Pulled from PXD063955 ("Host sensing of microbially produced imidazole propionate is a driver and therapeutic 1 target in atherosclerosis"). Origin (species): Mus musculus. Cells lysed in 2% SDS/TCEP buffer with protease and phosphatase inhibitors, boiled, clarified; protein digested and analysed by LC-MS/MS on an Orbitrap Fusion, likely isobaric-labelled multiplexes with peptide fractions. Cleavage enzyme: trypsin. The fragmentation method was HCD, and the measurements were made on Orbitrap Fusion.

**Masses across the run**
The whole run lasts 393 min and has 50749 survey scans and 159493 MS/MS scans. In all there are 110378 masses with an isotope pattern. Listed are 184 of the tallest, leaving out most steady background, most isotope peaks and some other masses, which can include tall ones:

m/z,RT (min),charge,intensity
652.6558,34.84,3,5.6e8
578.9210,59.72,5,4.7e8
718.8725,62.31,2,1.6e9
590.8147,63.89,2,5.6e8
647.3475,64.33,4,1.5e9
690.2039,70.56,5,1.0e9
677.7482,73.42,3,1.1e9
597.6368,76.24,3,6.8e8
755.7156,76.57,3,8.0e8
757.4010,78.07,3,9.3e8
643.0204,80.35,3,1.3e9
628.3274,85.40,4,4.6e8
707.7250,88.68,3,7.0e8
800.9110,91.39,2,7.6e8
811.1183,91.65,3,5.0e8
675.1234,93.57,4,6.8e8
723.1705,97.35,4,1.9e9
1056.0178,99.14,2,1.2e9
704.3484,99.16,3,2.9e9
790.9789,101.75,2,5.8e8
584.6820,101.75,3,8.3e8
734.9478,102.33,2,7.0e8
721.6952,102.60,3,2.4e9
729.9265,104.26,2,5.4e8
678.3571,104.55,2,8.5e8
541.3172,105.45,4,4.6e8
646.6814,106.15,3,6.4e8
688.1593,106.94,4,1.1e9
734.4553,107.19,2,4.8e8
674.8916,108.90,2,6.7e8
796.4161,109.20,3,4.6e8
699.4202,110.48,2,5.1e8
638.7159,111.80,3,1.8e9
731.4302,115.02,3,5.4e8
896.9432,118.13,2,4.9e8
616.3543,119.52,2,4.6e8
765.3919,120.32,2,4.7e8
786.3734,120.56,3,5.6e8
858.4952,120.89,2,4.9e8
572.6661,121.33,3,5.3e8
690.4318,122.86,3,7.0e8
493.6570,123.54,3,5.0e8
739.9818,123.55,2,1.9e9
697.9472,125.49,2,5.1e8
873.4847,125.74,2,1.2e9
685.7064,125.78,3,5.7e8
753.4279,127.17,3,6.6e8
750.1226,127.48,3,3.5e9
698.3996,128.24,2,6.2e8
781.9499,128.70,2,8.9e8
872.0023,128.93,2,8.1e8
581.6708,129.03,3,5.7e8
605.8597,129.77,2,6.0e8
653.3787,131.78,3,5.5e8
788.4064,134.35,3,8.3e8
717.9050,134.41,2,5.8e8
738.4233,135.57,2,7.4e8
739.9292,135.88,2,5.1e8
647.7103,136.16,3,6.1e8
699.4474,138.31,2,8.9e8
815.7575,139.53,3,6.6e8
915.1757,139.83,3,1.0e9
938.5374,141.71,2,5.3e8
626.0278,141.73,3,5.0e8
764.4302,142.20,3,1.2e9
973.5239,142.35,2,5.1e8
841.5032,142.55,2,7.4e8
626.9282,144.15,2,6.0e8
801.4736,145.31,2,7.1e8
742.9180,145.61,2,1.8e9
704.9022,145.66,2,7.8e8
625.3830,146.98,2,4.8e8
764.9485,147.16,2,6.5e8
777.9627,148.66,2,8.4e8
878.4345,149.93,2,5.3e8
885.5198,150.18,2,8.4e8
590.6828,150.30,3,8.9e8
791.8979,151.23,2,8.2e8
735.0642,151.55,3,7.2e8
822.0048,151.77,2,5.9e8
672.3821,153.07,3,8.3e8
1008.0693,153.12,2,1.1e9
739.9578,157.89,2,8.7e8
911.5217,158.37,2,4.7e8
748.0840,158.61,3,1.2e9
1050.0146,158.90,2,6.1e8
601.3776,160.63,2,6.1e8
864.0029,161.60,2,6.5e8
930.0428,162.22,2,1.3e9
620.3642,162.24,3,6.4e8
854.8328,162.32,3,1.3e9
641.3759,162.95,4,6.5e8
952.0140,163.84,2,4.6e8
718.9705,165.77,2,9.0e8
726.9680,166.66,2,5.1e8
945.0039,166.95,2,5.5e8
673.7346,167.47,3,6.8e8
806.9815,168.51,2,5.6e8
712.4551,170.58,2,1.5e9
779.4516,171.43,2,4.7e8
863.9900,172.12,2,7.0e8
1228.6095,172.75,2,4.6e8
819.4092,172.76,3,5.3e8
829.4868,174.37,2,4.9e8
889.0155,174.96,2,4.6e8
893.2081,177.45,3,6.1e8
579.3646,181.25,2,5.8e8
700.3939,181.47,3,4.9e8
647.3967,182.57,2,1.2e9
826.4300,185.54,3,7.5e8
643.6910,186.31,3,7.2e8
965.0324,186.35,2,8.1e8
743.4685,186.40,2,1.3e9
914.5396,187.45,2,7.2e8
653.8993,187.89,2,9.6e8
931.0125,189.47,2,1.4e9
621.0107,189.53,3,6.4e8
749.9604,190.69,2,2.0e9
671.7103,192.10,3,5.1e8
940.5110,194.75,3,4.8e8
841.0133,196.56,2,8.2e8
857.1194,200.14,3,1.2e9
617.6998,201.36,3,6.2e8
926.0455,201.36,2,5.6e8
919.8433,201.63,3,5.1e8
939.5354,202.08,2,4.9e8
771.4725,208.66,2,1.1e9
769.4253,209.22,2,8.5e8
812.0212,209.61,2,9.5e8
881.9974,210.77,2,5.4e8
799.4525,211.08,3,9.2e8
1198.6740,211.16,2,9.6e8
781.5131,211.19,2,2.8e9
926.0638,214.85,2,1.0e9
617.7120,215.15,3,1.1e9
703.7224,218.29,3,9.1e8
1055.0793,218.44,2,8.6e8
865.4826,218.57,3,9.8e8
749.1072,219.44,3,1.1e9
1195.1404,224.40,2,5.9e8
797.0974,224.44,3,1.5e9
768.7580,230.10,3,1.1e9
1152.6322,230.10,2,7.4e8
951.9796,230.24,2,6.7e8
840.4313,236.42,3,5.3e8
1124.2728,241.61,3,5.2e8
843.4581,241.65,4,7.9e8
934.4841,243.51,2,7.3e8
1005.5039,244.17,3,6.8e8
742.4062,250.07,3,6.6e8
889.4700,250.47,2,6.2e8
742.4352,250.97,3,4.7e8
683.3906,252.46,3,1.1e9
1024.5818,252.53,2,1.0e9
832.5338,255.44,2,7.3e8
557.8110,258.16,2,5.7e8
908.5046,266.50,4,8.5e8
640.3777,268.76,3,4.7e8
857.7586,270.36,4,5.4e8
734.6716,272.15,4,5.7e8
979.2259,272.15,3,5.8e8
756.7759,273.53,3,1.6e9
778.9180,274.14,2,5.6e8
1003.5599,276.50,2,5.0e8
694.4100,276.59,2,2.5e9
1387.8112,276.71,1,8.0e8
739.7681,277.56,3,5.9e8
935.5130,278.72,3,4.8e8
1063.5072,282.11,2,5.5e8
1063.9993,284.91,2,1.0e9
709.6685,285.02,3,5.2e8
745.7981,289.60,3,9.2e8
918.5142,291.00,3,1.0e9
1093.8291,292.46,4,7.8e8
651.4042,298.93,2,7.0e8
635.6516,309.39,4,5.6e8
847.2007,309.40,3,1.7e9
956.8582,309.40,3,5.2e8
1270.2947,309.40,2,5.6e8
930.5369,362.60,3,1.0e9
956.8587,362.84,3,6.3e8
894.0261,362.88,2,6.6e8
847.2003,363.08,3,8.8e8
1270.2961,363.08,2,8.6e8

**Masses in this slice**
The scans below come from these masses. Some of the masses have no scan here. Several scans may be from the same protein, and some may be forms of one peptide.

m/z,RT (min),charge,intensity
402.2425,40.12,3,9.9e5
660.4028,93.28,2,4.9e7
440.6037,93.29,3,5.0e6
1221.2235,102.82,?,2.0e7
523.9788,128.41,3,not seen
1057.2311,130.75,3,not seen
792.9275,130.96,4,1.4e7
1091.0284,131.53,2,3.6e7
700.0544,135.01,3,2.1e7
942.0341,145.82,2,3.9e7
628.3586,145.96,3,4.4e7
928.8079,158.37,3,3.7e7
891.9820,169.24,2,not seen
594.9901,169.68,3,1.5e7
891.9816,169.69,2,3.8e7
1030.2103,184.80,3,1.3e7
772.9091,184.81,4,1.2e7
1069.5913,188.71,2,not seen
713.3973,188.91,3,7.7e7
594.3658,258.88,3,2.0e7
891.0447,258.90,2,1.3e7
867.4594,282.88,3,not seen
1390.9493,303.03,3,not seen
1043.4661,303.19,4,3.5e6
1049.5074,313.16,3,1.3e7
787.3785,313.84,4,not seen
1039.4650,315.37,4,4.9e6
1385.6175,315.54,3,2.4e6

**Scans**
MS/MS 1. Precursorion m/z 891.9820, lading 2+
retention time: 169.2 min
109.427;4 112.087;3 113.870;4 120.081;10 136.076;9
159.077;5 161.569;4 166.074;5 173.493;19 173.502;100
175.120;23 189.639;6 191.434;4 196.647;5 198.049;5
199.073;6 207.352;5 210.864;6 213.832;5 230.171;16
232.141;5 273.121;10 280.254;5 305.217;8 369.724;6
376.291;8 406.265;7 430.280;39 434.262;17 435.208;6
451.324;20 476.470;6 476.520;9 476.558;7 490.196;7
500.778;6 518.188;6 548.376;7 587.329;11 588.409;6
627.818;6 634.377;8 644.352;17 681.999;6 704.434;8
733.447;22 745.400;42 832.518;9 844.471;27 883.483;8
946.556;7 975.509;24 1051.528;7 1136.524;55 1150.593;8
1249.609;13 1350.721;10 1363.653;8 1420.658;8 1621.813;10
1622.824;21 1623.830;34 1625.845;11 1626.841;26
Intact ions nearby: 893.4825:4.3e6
Leading candidate: (tmtpro)-ESLVVNYEDLAAR - firm
Protein: DNA replication licensing factor MCM2 (Mcm2, P97310)
Fragment matches:
112.09 imm(R-NH3)
136.08 imm(Y)
175.12 y1
305.22 tag ion
406.27 a1
430.28 y4
434.26 b1
634.38 b3
733.45 b4
832.52 b5
883.48 precursor-NH3^2
946.56 b6

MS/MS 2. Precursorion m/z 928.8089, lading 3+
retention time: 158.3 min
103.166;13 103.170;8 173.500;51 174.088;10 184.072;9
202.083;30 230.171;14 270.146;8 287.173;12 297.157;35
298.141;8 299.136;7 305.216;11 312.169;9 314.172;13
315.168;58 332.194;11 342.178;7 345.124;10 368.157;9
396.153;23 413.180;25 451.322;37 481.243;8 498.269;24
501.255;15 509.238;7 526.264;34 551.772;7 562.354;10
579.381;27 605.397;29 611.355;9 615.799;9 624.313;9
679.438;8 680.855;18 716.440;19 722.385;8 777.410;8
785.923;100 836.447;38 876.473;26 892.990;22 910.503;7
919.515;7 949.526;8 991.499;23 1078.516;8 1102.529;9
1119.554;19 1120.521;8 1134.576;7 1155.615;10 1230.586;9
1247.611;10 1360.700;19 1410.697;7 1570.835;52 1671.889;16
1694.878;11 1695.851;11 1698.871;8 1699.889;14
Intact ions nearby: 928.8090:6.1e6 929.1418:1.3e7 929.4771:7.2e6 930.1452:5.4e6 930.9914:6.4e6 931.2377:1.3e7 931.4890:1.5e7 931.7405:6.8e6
Leading candidate: NSLC(cam)PSGGNILTPLLQQDC(cam)HQK(tmtpro) - firm
Protein: CD81 antigen (Cd81, P35762)
Fragment matches:
174.09 a2
184.07 b2-H2O
202.08 b2
287.17 a3
297.16 b3-H2O
298.14 b3-NH3
299.14 int PSGG
305.22 tag ion
315.17 b3
342.18 int GGNI
345.12 int C(cam)PS
413.18 int PSGGN
451.32 y1
526.26 int PSGGNI
551.77 y6-NH3^2
562.35 y2-NH3
579.38 y2
615.80 y7-NH3^2
624.31 y7^2
680.86 y8^2
716.44 y3
777.41 y10-NH3^2
785.92 y10^2
836.45 y11^2
876.47 y4
892.99 y12^2
949.53 y13^2
991.50 y5
1102.53 y6-NH3
1119.55 y6
1155.62 y18^2
1230.59 y7-NH3
1247.61 y7
1360.70 y8
1570.84 y10
1671.89 y11

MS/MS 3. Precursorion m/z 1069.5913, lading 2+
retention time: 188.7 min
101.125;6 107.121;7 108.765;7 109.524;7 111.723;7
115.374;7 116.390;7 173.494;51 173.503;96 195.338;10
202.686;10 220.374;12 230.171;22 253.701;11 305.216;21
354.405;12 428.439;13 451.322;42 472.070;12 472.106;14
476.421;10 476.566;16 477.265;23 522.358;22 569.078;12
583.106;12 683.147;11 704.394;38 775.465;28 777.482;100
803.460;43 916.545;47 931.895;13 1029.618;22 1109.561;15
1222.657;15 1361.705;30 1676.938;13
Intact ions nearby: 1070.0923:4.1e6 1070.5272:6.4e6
Leading candidate: (tmtpro)-GDINVLLC(cam)GDPGTAK(tmtpro) - firm
Protein: DNA replication licensing factor MCM2 (Mcm2, P97310)
Fragment matches:
305.22 tag ion
451.32 y1
477.27 b2
522.36 y2
704.39 b4
775.47 a5
777.48 y5
803.46 b5
916.55 b6
1109.56 y8
1222.66 y9
1361.71 b10

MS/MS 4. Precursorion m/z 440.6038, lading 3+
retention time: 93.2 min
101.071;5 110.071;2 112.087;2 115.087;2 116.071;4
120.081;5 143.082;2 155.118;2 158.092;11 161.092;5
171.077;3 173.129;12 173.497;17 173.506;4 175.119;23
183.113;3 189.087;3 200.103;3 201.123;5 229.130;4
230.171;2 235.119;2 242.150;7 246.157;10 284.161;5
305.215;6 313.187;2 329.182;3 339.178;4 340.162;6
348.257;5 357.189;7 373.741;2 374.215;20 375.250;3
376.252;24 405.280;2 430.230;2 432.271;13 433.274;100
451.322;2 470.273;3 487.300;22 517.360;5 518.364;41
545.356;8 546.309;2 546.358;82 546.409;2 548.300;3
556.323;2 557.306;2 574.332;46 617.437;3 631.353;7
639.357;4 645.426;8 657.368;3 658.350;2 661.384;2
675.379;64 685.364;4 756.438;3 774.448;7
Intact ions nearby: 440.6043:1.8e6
Leading candidate: (tmtpro)-AGIVTSLQAR - firm
Protein: DNA replication licensing factor MCM2 (Mcm2, P97310)
Fragment matches:
101.07 imm(Q)
112.09 imm(R-NH3)
158.09 y1-NH3
161.09 int TS-CO
171.08 int TS-H2O
173.13 int VT-CO
175.12 y1
183.11 int VT-H2O
189.09 int TS
200.10 int QA
201.12 int VT
229.13 y2-NH3
242.15 int LQ
246.16 y2
305.22 tag ion
313.19 int LQA
329.18 int SLQ
348.26 a1
357.19 y3-NH3
374.22 y3
376.25 b1
405.28 a2
430.23 int TSLQ
433.27 b2
470.27 y4-NH3
487.30 y4
518.36 a3
546.36 b3
556.32 y5-H2O
557.31 y5-NH3
574.33 y5
645.43 b4
657.37 y6-H2O
658.35 y6-NH3
675.38 y6
756.44 y7-H2O
774.45 y7

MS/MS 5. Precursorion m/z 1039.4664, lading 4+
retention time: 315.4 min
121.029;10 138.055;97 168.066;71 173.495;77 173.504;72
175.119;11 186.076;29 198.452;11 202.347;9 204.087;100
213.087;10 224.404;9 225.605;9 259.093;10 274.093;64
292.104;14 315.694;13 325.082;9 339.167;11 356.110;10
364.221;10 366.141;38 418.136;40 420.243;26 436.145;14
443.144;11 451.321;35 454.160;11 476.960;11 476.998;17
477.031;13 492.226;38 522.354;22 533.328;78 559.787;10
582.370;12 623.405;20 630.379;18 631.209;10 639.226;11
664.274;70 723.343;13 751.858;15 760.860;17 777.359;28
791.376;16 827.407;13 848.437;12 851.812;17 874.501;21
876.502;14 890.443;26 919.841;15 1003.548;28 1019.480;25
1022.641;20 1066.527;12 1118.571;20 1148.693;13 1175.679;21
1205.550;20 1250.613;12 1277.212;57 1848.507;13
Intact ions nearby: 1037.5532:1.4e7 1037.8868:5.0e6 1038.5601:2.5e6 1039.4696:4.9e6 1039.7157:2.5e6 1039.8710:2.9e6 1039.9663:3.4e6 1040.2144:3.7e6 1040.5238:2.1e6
Leading candidate: (tmtpro)-DLPPFEDESEGLLGTEGPMEEEEDGEELIGDGMER - good
Protein: DNA replication licensing factor MCM2 (Mcm2, P97310)
Fragment matches:
175.12 y1
420.24 b1
492.23 y4
533.33 b2
630.38 b3
664.27 y6
777.36 y7
874.50 b5
890.44 y8
1003.55 b6
1019.48 y9
1118.57 b7
1205.55 y11

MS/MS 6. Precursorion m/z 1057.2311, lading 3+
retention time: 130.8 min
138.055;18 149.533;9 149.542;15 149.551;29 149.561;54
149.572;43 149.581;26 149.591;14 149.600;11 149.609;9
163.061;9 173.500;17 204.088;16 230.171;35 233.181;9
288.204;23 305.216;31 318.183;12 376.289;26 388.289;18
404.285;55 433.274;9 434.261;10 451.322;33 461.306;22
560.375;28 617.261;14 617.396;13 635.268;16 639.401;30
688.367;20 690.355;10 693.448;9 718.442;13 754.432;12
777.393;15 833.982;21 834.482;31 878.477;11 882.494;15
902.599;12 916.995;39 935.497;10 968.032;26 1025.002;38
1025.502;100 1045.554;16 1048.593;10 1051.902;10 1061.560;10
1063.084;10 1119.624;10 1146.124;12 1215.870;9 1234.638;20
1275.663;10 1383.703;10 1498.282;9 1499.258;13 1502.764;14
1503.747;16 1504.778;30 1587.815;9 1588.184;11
Leading candidate: (tmtpro)-VGVGTC(cam)GIADK(tmtpro)PMTQYQDTSK(tmtpro) isolated at M+1 - fair / (tmtpro)-VGVGTC(cam)GIADK(tmtpro)PMTQ(deam)YQDTSK(tmtpro) - speculative
Protein: Survival of motor neuron-related-splicing factor 30 (Smndc1, Q8BGT7)
Fragment matches for the leading candidate:
305.22 tag ion
376.29 a1
404.29 b1
451.32 y1
461.31 b2
560.38 b3
617.40 b4
639.40 y3
718.44 b5
754.43 y4
833.98 b11^2
834.48 b11^2 isotope
878.48 b6
882.49 y5
935.50 b7
968.03 y11^2
1045.55 y6
1048.59 b8
1119.62 b9
1146.12 y15^2
1234.64 b10
1502.76 y10

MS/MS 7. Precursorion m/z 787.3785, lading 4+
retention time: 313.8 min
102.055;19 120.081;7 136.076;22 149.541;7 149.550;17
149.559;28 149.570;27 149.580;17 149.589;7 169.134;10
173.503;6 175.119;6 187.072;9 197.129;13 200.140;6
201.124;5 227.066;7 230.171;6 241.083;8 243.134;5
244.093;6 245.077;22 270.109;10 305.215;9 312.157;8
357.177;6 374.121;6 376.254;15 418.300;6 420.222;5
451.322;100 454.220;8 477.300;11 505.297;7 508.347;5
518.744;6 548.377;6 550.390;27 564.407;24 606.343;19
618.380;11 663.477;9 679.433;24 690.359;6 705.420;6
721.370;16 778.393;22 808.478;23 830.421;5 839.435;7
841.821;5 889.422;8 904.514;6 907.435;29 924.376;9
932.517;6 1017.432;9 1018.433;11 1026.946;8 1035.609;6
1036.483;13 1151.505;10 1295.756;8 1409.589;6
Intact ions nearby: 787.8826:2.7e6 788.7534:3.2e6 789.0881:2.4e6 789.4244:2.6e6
Leading candidate: (tmtpro)-ATEDGEEDEEMIESIENLEDLK(tmtpro) - firm
Protein: DNA replication licensing factor MCM2 (Mcm2, P97310)
Fragment matches:
102.06 imm(E)
187.07 int GE
201.12 int SI
227.07 int ED-H2O
243.13 int IE
244.09 int EN
245.08 int ED
305.22 tag ion
357.18 int IEN
374.12 int EED
376.25 b1
451.32 y1
477.30 b2
564.41 y2
606.34 b3
679.43 y3
721.37 b4
778.39 b5
808.48 y4
889.42 b6-H2O
907.44 b6
1035.61 y6
1036.48 b7
1151.51 b8
1409.59 b10

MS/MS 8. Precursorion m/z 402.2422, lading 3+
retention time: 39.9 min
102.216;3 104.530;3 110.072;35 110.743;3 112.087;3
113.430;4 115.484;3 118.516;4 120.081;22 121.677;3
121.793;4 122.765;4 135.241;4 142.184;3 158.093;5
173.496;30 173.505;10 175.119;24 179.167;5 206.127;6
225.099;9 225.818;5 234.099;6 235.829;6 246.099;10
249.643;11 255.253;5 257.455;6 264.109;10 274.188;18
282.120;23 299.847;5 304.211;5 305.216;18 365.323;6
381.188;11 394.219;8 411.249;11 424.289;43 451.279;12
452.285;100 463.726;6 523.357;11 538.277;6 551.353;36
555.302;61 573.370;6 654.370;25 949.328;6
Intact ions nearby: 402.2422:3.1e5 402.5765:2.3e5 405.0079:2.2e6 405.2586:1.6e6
Leading candidate: (tmtpro)-FVVGSHVR - firm
Protein: DNA replication licensing factor MCM2 (Mcm2, P97310)
Fragment matches:
110.07 imm(H)
112.09 imm(R-NH3)
120.08 imm(F)
158.09 y1-NH3
175.12 y1
206.13 y3^2
225.10 int SH
249.64 y4^2
264.11 int GSH-H2O
274.19 y2
282.12 int GSH
305.22 tag ion
381.19 int VGSH
394.22 y3-NH3
411.25 y3
424.29 a1
452.29 b1
523.36 a2
538.28 y5-NH3
551.35 b2
555.30 y5
654.37 y6

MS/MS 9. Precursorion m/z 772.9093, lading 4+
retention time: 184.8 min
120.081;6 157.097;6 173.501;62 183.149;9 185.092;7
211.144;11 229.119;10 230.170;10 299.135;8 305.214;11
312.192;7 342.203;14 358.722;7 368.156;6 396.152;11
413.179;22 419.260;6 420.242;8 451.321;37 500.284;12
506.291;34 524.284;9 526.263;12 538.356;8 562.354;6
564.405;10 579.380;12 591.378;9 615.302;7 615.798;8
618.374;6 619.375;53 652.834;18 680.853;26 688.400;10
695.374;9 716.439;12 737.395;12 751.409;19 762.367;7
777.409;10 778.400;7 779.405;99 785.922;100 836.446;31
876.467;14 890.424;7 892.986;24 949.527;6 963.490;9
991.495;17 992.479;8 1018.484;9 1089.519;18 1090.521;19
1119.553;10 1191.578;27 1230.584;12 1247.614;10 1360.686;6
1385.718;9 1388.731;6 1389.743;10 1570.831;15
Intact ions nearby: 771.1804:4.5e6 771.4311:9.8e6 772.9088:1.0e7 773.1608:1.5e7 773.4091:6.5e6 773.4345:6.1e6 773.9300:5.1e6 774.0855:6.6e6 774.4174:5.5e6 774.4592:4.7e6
Compared with scan 2, this peptide measures about 304.20 Da heavier. Shared peaks include scan 2's y6, y7, y8^2, y10, y10^2, y11^2, y12^2 and y13^2. Moved by the same mass: scan 2's b2 to 506.29, b3 to 619.38.
Leading candidate: (tmtpro)-NSLC(cam)PSGGNILTPLLQQDC(cam)HQK(tmtpro) - firm
Protein: CD81 antigen (Cd81, P35762)
Fragment matches:
157.10 int PS-CO
183.15 int PL-CO
185.09 int PS
211.14 int PL
299.14 int PSGG
305.21 tag ion
312.19 int LTP
358.72 y3^2
413.18 int PSGGN
419.26 b1
451.32 y1
506.29 b2
524.28 y10^3
526.26 int PSGGNI
562.35 y2-NH3
579.38 y2
591.38 a3
615.30 y7-H2O^2
615.80 y7-NH3^2
619.38 b3
680.85 y8^2
695.37 int PLLQQD
716.44 y3
737.40 y9^2
751.41 a4
777.41 y10-NH3^2
779.41 b4
785.92 y10^2
836.45 y11^2
892.99 y12^2
949.53 y13^2
963.49 b6
991.50 y5
1119.55 y6
1191.58 b9
1230.58 y7-NH3
1247.61 y7
1570.83 y10

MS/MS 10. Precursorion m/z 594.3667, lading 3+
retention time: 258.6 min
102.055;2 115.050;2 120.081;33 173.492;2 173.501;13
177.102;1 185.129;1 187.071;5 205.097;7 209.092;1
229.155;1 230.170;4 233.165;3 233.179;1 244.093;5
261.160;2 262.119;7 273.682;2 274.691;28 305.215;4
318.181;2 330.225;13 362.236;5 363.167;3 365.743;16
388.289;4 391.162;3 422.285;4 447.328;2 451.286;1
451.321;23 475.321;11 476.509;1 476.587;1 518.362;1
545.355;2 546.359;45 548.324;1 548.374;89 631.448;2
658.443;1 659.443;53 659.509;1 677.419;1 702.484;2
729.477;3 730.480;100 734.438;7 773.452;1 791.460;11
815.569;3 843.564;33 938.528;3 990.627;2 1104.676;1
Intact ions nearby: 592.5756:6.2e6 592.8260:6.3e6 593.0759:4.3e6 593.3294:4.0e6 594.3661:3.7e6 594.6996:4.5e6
Leading candidate: (tmtpro)-GLALALFGGEPK(tmtpro) - firm
Protein: DNA replication licensing factor MCM2 (Mcm2, P97310)
Fragment matches:
102.06 imm(E)
115.05 int GG
120.08 imm(F)
177.10 int FG-CO
185.13 int LA
187.07 int GE
205.10 int FG
233.17 int LF-CO
244.09 int GGE
261.16 int LF
262.12 int FGG
274.69 y2^2
305.22 tag ion
318.18 int LFG
362.24 b1
391.16 int FGGE
447.33 a2
451.32 y1
475.32 b2
518.36 a3
546.36 b3
548.37 y2
631.45 a4
659.44 b4
677.42 y3
702.48 a5
730.48 b5
734.44 y4
773.45 y5-H2O
791.46 y5
815.57 a6
843.56 b6
938.53 y6
990.63 b7
1104.68 b9

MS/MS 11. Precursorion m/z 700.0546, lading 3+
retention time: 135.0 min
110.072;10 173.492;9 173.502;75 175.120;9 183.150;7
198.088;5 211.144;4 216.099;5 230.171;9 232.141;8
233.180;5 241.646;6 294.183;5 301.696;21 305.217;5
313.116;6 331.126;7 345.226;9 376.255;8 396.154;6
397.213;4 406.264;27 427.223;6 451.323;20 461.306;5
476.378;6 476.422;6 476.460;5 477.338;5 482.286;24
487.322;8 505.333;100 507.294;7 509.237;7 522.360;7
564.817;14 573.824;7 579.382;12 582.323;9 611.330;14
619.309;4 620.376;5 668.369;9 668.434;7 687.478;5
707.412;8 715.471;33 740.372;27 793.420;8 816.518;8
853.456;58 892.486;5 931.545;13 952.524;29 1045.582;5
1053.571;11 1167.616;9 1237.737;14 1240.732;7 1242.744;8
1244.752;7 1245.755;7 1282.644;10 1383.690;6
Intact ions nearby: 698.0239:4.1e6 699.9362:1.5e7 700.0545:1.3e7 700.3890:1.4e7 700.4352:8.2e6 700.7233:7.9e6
Leading candidate: (tmtpro)-TVPLTDNTVIEEHLGR - firm
Protein: Large ribosomal subunit protein uL30-like 1 (Rpl7l1, Q9D8M4)
Fragment matches:
110.07 imm(H)
175.12 y1
183.15 int PL-CO
198.09 int NT-H2O
211.14 int PL
216.10 int NT
232.14 y2
241.65 y4^2
305.22 tag ion
313.12 int TDN-H2O
331.13 int TDN
345.23 y3
396.15 int EEH
406.26 b1
427.22 int PLTD
477.34 a2
482.29 y4
487.32 b2-H2O
505.33 b2
509.24 int IEEH
611.33 y5
687.48 a4
715.47 b4
740.37 y6
816.52 b5
853.46 y7
931.55 b6
952.52 y8
1045.58 b7
1053.57 y9
1167.62 y10
1282.64 y11
1383.69 y12

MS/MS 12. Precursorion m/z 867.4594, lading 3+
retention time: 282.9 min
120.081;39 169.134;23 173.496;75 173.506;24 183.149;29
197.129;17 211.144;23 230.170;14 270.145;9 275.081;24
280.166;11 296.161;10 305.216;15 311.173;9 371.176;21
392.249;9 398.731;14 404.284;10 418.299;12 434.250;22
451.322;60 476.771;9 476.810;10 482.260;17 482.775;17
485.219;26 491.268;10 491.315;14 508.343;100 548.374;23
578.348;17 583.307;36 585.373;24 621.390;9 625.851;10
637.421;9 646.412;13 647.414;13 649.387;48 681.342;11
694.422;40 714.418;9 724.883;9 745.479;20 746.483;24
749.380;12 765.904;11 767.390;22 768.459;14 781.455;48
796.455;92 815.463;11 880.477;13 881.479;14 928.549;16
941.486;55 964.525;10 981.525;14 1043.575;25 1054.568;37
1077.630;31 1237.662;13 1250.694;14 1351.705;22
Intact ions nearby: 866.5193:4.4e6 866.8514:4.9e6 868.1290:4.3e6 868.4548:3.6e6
Leading candidate: (tmtpro)-YDPSLTFSENVDLTEPIISR - good
Protein: DNA replication licensing factor MCM2 (Mcm2, P97310)
Fragment matches:
120.08 imm(F)
305.22 tag ion
583.31 b2
585.37 y5
714.42 y6
749.38 b4-H2O
767.39 b4
815.46 y7
880.48 b5
881.48 b5 isotope
928.55 y8
981.53 b6
1043.58 y9
Likely also present: (tmtpro)-SVSAFAPIC(cam)NPVLC(cam)SWGK(tmtpro), 3+, precursor 867.79. Ions: y1 451.32, b2 491.32, y2 508.34, b3 578.35, b4 649.39, y3 694.42, y4 781.46, b5 796.46, y5 941.49, y6 1054.57, b8 1077.63, b9 1237.66, y8 1250.69, b10 1351.71

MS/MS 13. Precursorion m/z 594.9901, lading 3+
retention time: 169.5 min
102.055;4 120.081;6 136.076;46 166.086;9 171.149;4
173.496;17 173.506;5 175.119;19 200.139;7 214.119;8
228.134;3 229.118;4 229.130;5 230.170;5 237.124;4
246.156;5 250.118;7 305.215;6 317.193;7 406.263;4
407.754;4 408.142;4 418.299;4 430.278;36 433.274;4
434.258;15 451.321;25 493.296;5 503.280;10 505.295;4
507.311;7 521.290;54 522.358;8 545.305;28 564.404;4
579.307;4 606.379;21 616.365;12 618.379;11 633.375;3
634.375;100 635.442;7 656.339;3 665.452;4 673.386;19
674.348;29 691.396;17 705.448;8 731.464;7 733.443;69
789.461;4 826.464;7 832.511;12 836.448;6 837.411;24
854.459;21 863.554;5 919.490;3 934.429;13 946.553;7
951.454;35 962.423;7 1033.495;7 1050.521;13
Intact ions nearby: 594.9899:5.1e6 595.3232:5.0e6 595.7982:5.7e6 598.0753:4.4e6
Same neutral mass as scan 1, at another charge and at about the same time. Shared peaks include that scan's b1, b3, b4, b5, b6, y1 and y4.
Leading candidate: (tmtpro)-ESLVVNYEDLAAR - firm
Protein: DNA replication licensing factor MCM2 (Mcm2, P97310)
Fragment matches:
102.06 imm(E)
136.08 imm(Y)
175.12 y1
214.12 int VN
229.12 int DL
229.13 y2-NH3
246.16 y2
305.22 tag ion
317.19 y3
406.26 a1
408.14 int YED
430.28 y4
434.26 b1
493.30 a2
503.28 b2-H2O
521.29 b2
545.31 y5
606.38 a3
616.37 b3-H2O
634.38 b3
656.34 y6-H2O
674.35 y6
705.45 a4
733.44 b4
832.51 b5
837.41 y7
934.43 y8-NH3
946.55 b6
951.45 y8
1033.50 y9-NH3
1050.52 y9

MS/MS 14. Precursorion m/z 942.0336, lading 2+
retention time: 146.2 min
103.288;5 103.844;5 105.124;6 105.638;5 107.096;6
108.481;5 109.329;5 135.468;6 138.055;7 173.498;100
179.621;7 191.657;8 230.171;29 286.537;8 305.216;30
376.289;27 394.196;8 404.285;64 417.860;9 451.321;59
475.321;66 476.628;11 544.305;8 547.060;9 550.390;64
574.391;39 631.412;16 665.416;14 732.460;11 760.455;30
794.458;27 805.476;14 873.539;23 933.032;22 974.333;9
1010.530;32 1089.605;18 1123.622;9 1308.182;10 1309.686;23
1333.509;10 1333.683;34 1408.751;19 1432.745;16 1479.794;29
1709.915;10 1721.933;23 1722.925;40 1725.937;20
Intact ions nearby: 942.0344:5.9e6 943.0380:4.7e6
Leading candidate: (tmtpro)-VAVGELTDEDVK(tmtpro) - firm
Protein: DNA replication licensing factor MCM2 (Mcm2, P97310)
Fragment matches:
305.22 tag ion
376.29 a1
404.29 b1
451.32 y1
475.32 b2
550.39 y2
574.39 b3
631.41 b4
665.42 y3
732.46 a5
760.46 b5
794.46 y4
873.54 b6
933.03 precursor-H2O^2
1010.53 y6
1089.61 b8
1123.62 y7
1309.69 y9
1333.68 b10
1408.75 y10
1432.75 b11
1479.79 y11

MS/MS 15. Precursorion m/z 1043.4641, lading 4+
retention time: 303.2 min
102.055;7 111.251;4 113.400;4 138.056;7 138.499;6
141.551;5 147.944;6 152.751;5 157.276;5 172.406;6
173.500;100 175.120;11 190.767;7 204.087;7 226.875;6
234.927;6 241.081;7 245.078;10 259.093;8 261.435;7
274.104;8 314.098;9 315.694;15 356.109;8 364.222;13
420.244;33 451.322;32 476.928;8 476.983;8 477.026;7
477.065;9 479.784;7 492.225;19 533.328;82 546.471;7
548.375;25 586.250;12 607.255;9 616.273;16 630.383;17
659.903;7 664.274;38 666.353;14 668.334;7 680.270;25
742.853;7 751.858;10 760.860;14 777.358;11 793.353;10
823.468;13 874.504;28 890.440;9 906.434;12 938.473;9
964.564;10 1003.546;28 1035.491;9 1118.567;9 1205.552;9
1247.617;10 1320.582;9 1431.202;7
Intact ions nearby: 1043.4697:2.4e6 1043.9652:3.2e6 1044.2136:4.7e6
Against scan 5, this peptide measures about 15.99 Da heavier. Shared peaks include scan 5's b6, b7, y1, y4, y6, y7, y8 and y11.
Leading candidate: (tmtpro)-DLPPFEDESEGLLGTEGPM(ox)EEEEDGEELIGDGMER - good
Protein: DNA replication licensing factor MCM2 (Mcm2, P97310)
Fragment matches:
102.06 imm(E)
175.12 y1
274.10 int SEG
420.24 b1
492.23 y4
533.33 b2
586.25 int PPFED
607.26 y5
630.38 b3
664.27 y6
777.36 y7
874.50 b5
890.44 y8
1003.55 b6
1118.57 b7
1205.55 y11
1247.62 b8
1320.58 y12

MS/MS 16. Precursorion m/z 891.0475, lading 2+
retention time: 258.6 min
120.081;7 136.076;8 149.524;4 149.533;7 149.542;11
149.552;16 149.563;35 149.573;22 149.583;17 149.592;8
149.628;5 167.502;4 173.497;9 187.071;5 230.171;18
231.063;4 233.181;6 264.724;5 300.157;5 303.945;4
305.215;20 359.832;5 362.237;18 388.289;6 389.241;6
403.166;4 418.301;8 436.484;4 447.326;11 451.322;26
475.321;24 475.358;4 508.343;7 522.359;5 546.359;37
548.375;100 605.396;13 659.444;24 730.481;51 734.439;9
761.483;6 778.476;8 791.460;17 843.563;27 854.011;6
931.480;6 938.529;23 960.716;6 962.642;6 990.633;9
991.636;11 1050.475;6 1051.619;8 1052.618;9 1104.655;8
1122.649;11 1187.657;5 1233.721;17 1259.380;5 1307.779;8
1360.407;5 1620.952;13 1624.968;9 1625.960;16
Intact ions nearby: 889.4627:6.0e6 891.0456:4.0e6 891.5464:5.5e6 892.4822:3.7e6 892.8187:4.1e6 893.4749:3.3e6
Same neutral mass as scan 10, in a different charge state and at about the same time. The peaks in common include scan 10's b5, b6, b7, y1, y2, y4, y5 and y6.
Leading candidate: (tmtpro)-GLALALFGGEPK(tmtpro) - firm
Protein: DNA replication licensing factor MCM2 (Mcm2, P97310)
Fragment matches:
120.08 imm(F)
187.07 int GE
305.22 tag ion
362.24 b1
447.33 a2
451.32 y1
475.32 b2
546.36 b3
548.38 y2
659.44 b4
730.48 b5
734.44 y4
791.46 y5
843.56 b6
938.53 y6
962.64 a7
990.63 b7
991.64 b7 isotope
1051.62 y7
1052.62 y7 isotope
1122.65 y8
1233.72 b10

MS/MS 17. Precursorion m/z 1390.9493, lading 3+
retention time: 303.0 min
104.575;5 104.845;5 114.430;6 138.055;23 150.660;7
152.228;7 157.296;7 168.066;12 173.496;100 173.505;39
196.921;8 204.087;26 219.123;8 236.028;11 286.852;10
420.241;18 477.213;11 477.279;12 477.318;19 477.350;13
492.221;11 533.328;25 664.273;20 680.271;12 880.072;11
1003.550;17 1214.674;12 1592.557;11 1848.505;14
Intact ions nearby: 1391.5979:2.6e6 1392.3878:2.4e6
The same neutral mass as scan 15, at another charge and at about the same time. Shared peaks include that scan's b1, b2, b6, y4 and y6.
Leading candidate: (tmtpro)-DLPPFEDESEGLLGTEGPM(ox)EEEEDGEELIGDGMER - tentative
Protein: DNA replication licensing factor MCM2 (Mcm2, P97310), if the peptide is right
Fragment matches:
420.24 b1
492.22 y4
533.33 b2
664.27 y6
1003.55 b6

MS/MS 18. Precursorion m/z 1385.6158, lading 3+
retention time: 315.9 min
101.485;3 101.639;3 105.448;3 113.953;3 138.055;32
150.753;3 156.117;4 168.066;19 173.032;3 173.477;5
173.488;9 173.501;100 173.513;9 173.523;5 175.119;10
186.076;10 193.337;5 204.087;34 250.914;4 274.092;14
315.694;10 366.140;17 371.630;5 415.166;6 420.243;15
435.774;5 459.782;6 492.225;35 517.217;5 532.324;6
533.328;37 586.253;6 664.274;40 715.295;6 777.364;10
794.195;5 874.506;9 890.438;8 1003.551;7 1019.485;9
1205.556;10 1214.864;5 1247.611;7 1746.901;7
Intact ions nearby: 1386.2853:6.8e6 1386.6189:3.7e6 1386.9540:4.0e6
Same neutral mass as scan 5, in a different charge state. Recurring here: scan 5's b6, y1, y4, y6, y7, y8, y9 and y11.
Leading candidate: (tmtpro)-DLPPFEDESEGLLGTEGPMEEEEDGEELIGDGMER - good
Protein: DNA replication licensing factor MCM2 (Mcm2, P97310)
Fragment matches:
175.12 y1
415.17 int EGPM
420.24 b1
492.23 y4
533.33 b2
586.25 int PPFED
664.27 y6
715.30 int PPFEDE
777.36 y7
874.51 b5
890.44 y8
1003.55 b6
1019.49 y9
1205.56 y11
1247.61 b8
1746.90 b13

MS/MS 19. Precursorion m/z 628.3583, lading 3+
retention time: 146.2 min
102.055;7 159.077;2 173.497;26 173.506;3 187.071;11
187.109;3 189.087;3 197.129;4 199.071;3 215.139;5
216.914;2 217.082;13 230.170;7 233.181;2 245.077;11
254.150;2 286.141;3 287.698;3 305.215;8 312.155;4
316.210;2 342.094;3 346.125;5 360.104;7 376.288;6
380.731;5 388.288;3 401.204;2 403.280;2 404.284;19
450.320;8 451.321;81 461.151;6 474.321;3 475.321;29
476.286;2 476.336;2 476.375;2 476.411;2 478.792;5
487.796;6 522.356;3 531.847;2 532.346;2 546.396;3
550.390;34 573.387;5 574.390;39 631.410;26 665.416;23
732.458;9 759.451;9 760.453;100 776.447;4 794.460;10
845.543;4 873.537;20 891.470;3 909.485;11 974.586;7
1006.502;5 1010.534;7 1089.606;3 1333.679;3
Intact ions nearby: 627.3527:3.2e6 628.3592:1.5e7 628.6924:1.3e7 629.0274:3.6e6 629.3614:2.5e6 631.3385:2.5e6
Same neutral mass as scan 14, in a different charge state and at about the same time. The peaks in common include that scan's b6, b8, b10, y1, y2, y3, y4 and y6.
Leading candidate: (tmtpro)-VAVGELTDEDVK(tmtpro) - firm
Protein: DNA replication licensing factor MCM2 (Mcm2, P97310)
Fragment matches:
102.06 imm(E)
159.08 int GE-CO
187.07 int GE
189.09 int TD-CO
197.13 int LT-H2O
199.07 int TD-H2O
215.14 int LT
217.08 int TD
245.08 int DE
286.14 int VGE
305.22 tag ion
342.09 int DED-H2O
346.13 int TDE
360.10 int DED
376.29 a1
401.20 int GELT
404.28 b1
451.32 y1
461.15 int TDED
475.32 b2
546.40 a3
550.39 y2
574.39 b3
631.41 b4
665.42 y3
732.46 a5
760.45 b5
776.45 y4-H2O
794.46 y4
845.54 a6
873.54 b6
891.47 y5-H2O
909.49 y5
974.59 b7
1010.53 y6
1089.61 b8
1333.68 b10

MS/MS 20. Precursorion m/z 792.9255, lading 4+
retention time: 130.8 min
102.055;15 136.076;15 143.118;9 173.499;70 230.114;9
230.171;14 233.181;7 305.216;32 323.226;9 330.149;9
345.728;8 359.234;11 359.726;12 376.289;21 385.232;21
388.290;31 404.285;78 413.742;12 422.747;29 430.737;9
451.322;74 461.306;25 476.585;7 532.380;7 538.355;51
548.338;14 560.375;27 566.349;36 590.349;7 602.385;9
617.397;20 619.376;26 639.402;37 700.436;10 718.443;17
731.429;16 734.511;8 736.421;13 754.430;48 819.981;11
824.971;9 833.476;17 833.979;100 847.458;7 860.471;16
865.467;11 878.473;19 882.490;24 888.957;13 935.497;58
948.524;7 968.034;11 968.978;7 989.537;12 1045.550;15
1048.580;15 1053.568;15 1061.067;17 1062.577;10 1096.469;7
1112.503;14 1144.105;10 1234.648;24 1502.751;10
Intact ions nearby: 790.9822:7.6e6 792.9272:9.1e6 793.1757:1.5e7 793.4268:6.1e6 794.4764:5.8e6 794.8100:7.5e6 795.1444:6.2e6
Leading candidate: (tmtpro)-VGVGTC(cam)GIADK(tmtpro)PMTQYQDTSK(tmtpro) - firm
Protein: Survival of motor neuron-related-splicing factor 30 (Smndc1, Q8BGT7)
Fragment matches:
136.08 imm(Y)
230.11 int TQ
305.22 tag ion
330.15 int PMT
376.29 a1
404.29 b1
451.32 y1
461.31 b2
532.38 a3
538.36 y2
548.34 int DK(tmtpro)
560.38 b3
617.40 b4
619.38 int ADK(tmtpro)
639.40 y3
700.44 b5-H2O
718.44 b5
736.42 y4-H2O
754.43 y4
824.97 b11-H2O^2
833.98 b11^2
860.47 b6-H2O
865.47 y5-NH3
878.47 b6
882.49 y5
935.50 b7
968.03 y11^2
989.54 b14-H2O^2
1045.55 y6
1048.58 b8
1053.57 b15-H2O^2
1061.07 y13^2
1062.58 b15^2
1144.11 b16^2
1234.65 b10
1502.75 y10

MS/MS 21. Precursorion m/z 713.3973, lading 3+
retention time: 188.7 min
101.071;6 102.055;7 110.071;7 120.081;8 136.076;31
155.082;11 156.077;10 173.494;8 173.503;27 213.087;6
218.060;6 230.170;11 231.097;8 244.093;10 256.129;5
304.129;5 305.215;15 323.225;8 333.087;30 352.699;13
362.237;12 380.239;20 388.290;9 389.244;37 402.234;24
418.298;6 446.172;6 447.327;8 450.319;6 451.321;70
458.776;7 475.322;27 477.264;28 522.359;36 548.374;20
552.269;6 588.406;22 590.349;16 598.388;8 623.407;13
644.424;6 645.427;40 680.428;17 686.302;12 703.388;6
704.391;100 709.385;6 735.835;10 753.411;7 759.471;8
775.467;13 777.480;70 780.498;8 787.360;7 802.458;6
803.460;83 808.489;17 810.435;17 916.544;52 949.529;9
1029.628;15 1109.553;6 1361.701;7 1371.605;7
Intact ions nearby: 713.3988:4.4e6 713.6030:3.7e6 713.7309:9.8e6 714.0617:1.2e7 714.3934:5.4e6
Same neutral mass as scan 3, at another charge and at about the same time. The peaks in common include that scan's b4, b5, b6, b10, y1, y2, y5 and y8.
Leading candidate: (tmtpro)-GDINVLLC(cam)GDPGTAK(tmtpro) - firm
Protein: DNA replication licensing factor MCM2 (Mcm2, P97310)
Fragment matches:
155.08 int PG
213.09 int DP
218.06 int C(cam)G
256.13 int PGT
305.22 tag ion
333.09 int C(cam)GD
362.24 b1
380.24 y5-H2O^2
389.24 y5^2
446.17 int LC(cam)GD
451.32 y1
477.26 b2
522.36 y2
590.35 b3
623.41 y3
680.43 y4
704.39 b4
709.39 y11-NH3^2
759.47 y5-H2O
775.47 a5
777.48 y5
803.46 b5
916.54 b6
949.53 y7
1029.63 b7
1109.55 y8
1361.70 b10

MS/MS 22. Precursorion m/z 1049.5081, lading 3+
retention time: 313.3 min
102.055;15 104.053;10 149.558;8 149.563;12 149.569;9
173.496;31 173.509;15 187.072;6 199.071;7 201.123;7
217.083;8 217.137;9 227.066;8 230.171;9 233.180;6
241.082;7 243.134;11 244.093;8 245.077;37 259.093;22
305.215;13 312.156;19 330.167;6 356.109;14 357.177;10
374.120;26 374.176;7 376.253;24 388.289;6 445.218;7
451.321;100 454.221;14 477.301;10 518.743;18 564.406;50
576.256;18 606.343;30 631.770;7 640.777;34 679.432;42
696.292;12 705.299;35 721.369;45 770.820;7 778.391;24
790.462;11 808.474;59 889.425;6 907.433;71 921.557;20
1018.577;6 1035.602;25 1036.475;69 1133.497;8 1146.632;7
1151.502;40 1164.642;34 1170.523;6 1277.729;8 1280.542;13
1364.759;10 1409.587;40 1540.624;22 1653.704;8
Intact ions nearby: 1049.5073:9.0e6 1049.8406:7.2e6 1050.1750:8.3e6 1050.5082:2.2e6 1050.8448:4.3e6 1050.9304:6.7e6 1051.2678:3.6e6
The same neutral mass as scan 7, in a different charge state. The peaks in common include scan 7's b7, b8, b10, y1, y2, y3, y4 and y6.
Leading candidate: (tmtpro)-ATEDGEEDEEMIESIENLEDLK(tmtpro) - firm
Protein: DNA replication licensing factor MCM2 (Mcm2, P97310)
Fragment matches:
102.06 imm(E)
104.05 imm(M)
187.07 int GE
199.07 int ES-H2O
201.12 int SI
217.08 int ES
227.07 int ED-H2O
241.08 int EE-H2O
243.13 int IE
244.09 int EN
245.08 int ED
259.09 int EE
305.22 tag ion
312.16 int IES-H2O
330.17 int IES
356.11 int EED-H2O
357.18 int IEN
374.12 int EED
374.18 int EMI
376.25 b1
451.32 y1
477.30 b2
564.41 y2
606.34 b3
679.43 y3
721.37 b4
778.39 b5
790.46 y4-H2O
808.47 y4
889.43 b6-H2O
907.43 b6
921.56 y5
1018.58 y6-NH3
1035.60 y6
1036.48 b7
1133.50 b8-H2O
1146.63 y7-H2O
1151.50 b8
1164.64 y7
1277.73 y8
1280.54 b9
1364.76 y9
1409.59 b10
1540.62 b11
1653.70 b12

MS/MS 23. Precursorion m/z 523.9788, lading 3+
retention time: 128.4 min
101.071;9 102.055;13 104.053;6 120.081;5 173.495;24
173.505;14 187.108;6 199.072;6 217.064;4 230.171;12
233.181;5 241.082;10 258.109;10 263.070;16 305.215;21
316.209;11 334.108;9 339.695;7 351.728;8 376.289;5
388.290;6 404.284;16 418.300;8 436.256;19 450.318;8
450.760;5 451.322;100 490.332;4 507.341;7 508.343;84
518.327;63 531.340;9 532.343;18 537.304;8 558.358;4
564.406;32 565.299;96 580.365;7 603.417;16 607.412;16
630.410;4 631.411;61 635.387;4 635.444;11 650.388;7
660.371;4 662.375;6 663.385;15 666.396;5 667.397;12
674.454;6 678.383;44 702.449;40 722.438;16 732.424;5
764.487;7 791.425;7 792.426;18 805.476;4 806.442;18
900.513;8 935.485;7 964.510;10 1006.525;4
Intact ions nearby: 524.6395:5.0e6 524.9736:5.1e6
Leading candidate: (tmtpro)-MEIQEAIK(tmtpro) - firm
Protein: SWI/SNF-related matrix-associated actin-dependent regulator of chromatin subfamily D member 2 (Smarcd2, Q99JR8)
Fragment matches:
101.07 imm(Q)
102.06 imm(E)
104.05 imm(M)
305.22 tag ion
436.26 b1
451.32 y1
537.30 a2
564.41 y2
565.30 b2
635.44 y3
650.39 a3
660.37 b3-H2O
678.38 b3
764.49 y4
806.44 b4
935.49 b5
1006.53 b6
Likely also present: (tmtpro)-VNLAM(ox)DVGK(tmtpro), 3+, precursor 524.31. Ions: y2 508.34, b2 518.33, y3 607.41, b3 631.41, b4 702.45, y4 722.44, b6 964.51

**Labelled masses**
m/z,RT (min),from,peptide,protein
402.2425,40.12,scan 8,(tmtpro)-FVVGSHVR,Mcm2
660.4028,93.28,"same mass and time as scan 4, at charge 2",(tmtpro)-AGIVTSLQAR,Mcm2
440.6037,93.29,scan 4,(tmtpro)-AGIVTSLQAR,Mcm2
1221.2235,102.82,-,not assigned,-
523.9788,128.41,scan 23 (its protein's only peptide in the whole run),(tmtpro)-MEIQEAIK(tmtpro),Smarcd2 (rests on one peptide)
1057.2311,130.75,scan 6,(tmtpro)-VGVGTC(cam)GIADK(tmtpro)PMTQYQDTSK(tmtpro) isolated at M+1 (uncertain),Smndc1
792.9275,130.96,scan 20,(tmtpro)-VGVGTC(cam)GIADK(tmtpro)PMTQYQDTSK(tmtpro),Smndc1
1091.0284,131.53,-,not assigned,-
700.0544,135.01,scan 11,(tmtpro)-TVPLTDNTVIEEHLGR,Rpl7l1
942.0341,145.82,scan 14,(tmtpro)-VAVGELTDEDVK(tmtpro),Mcm2
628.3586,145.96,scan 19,(tmtpro)-VAVGELTDEDVK(tmtpro),Mcm2
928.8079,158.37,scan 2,NSLC(cam)PSGGNILTPLLQQDC(cam)HQK(tmtpro),Cd81
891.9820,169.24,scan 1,(tmtpro)-ESLVVNYEDLAAR,Mcm2
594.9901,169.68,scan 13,(tmtpro)-ESLVVNYEDLAAR,Mcm2
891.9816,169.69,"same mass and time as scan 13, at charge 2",(tmtpro)-ESLVVNYEDLAAR,Mcm2
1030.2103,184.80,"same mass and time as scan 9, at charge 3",(tmtpro)-NSLC(cam)PSGGNILTPLLQQDC(cam)HQK(tmtpro),Cd81
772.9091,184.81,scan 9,(tmtpro)-NSLC(cam)PSGGNILTPLLQQDC(cam)HQK(tmtpro),Cd81
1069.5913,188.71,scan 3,(tmtpro)-GDINVLLC(cam)GDPGTAK(tmtpro),Mcm2
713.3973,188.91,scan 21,(tmtpro)-GDINVLLC(cam)GDPGTAK(tmtpro),Mcm2
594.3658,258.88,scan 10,(tmtpro)-GLALALFGGEPK(tmtpro),Mcm2
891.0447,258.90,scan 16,(tmtpro)-GLALALFGGEPK(tmtpro),Mcm2
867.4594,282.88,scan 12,(tmtpro)-YDPSLTFSENVDLTEPIISR,Mcm2
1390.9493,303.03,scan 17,(tmtpro)-DLPPFEDESEGLLGTEGPM(ox)EEEEDGEELIGDGMER (uncertain),"Mcm2, if the peptide is right"
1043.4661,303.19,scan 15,(tmtpro)-DLPPFEDESEGLLGTEGPM(ox)EEEEDGEELIGDGMER,Mcm2
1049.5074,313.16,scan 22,(tmtpro)-ATEDGEEDEEMIESIENLEDLK(tmtpro),Mcm2
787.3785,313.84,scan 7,(tmtpro)-ATEDGEEDEEMIESIENLEDLK(tmtpro),Mcm2
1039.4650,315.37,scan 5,(tmtpro)-DLPPFEDESEGLLGTEGPMEEEEDGEELIGDGMER,Mcm2
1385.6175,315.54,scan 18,(tmtpro)-DLPPFEDESEGLLGTEGPMEEEEDGEELIGDGMER,Mcm2

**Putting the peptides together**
- Scans 1, 3, 4, 5, 7, 8, 10, 12, 13, 14, 15, 16, 18, 19, 21 and 22: 9 peptides of DNA replication licensing factor MCM2 (Mcm2, P97310). These scans cover residues 45-79, 157-178, 228-240, 451-462, 494-505, 515-529, 614-623, 637-656 and 678-685 of its 904 residues. Scan 17 may belong here too.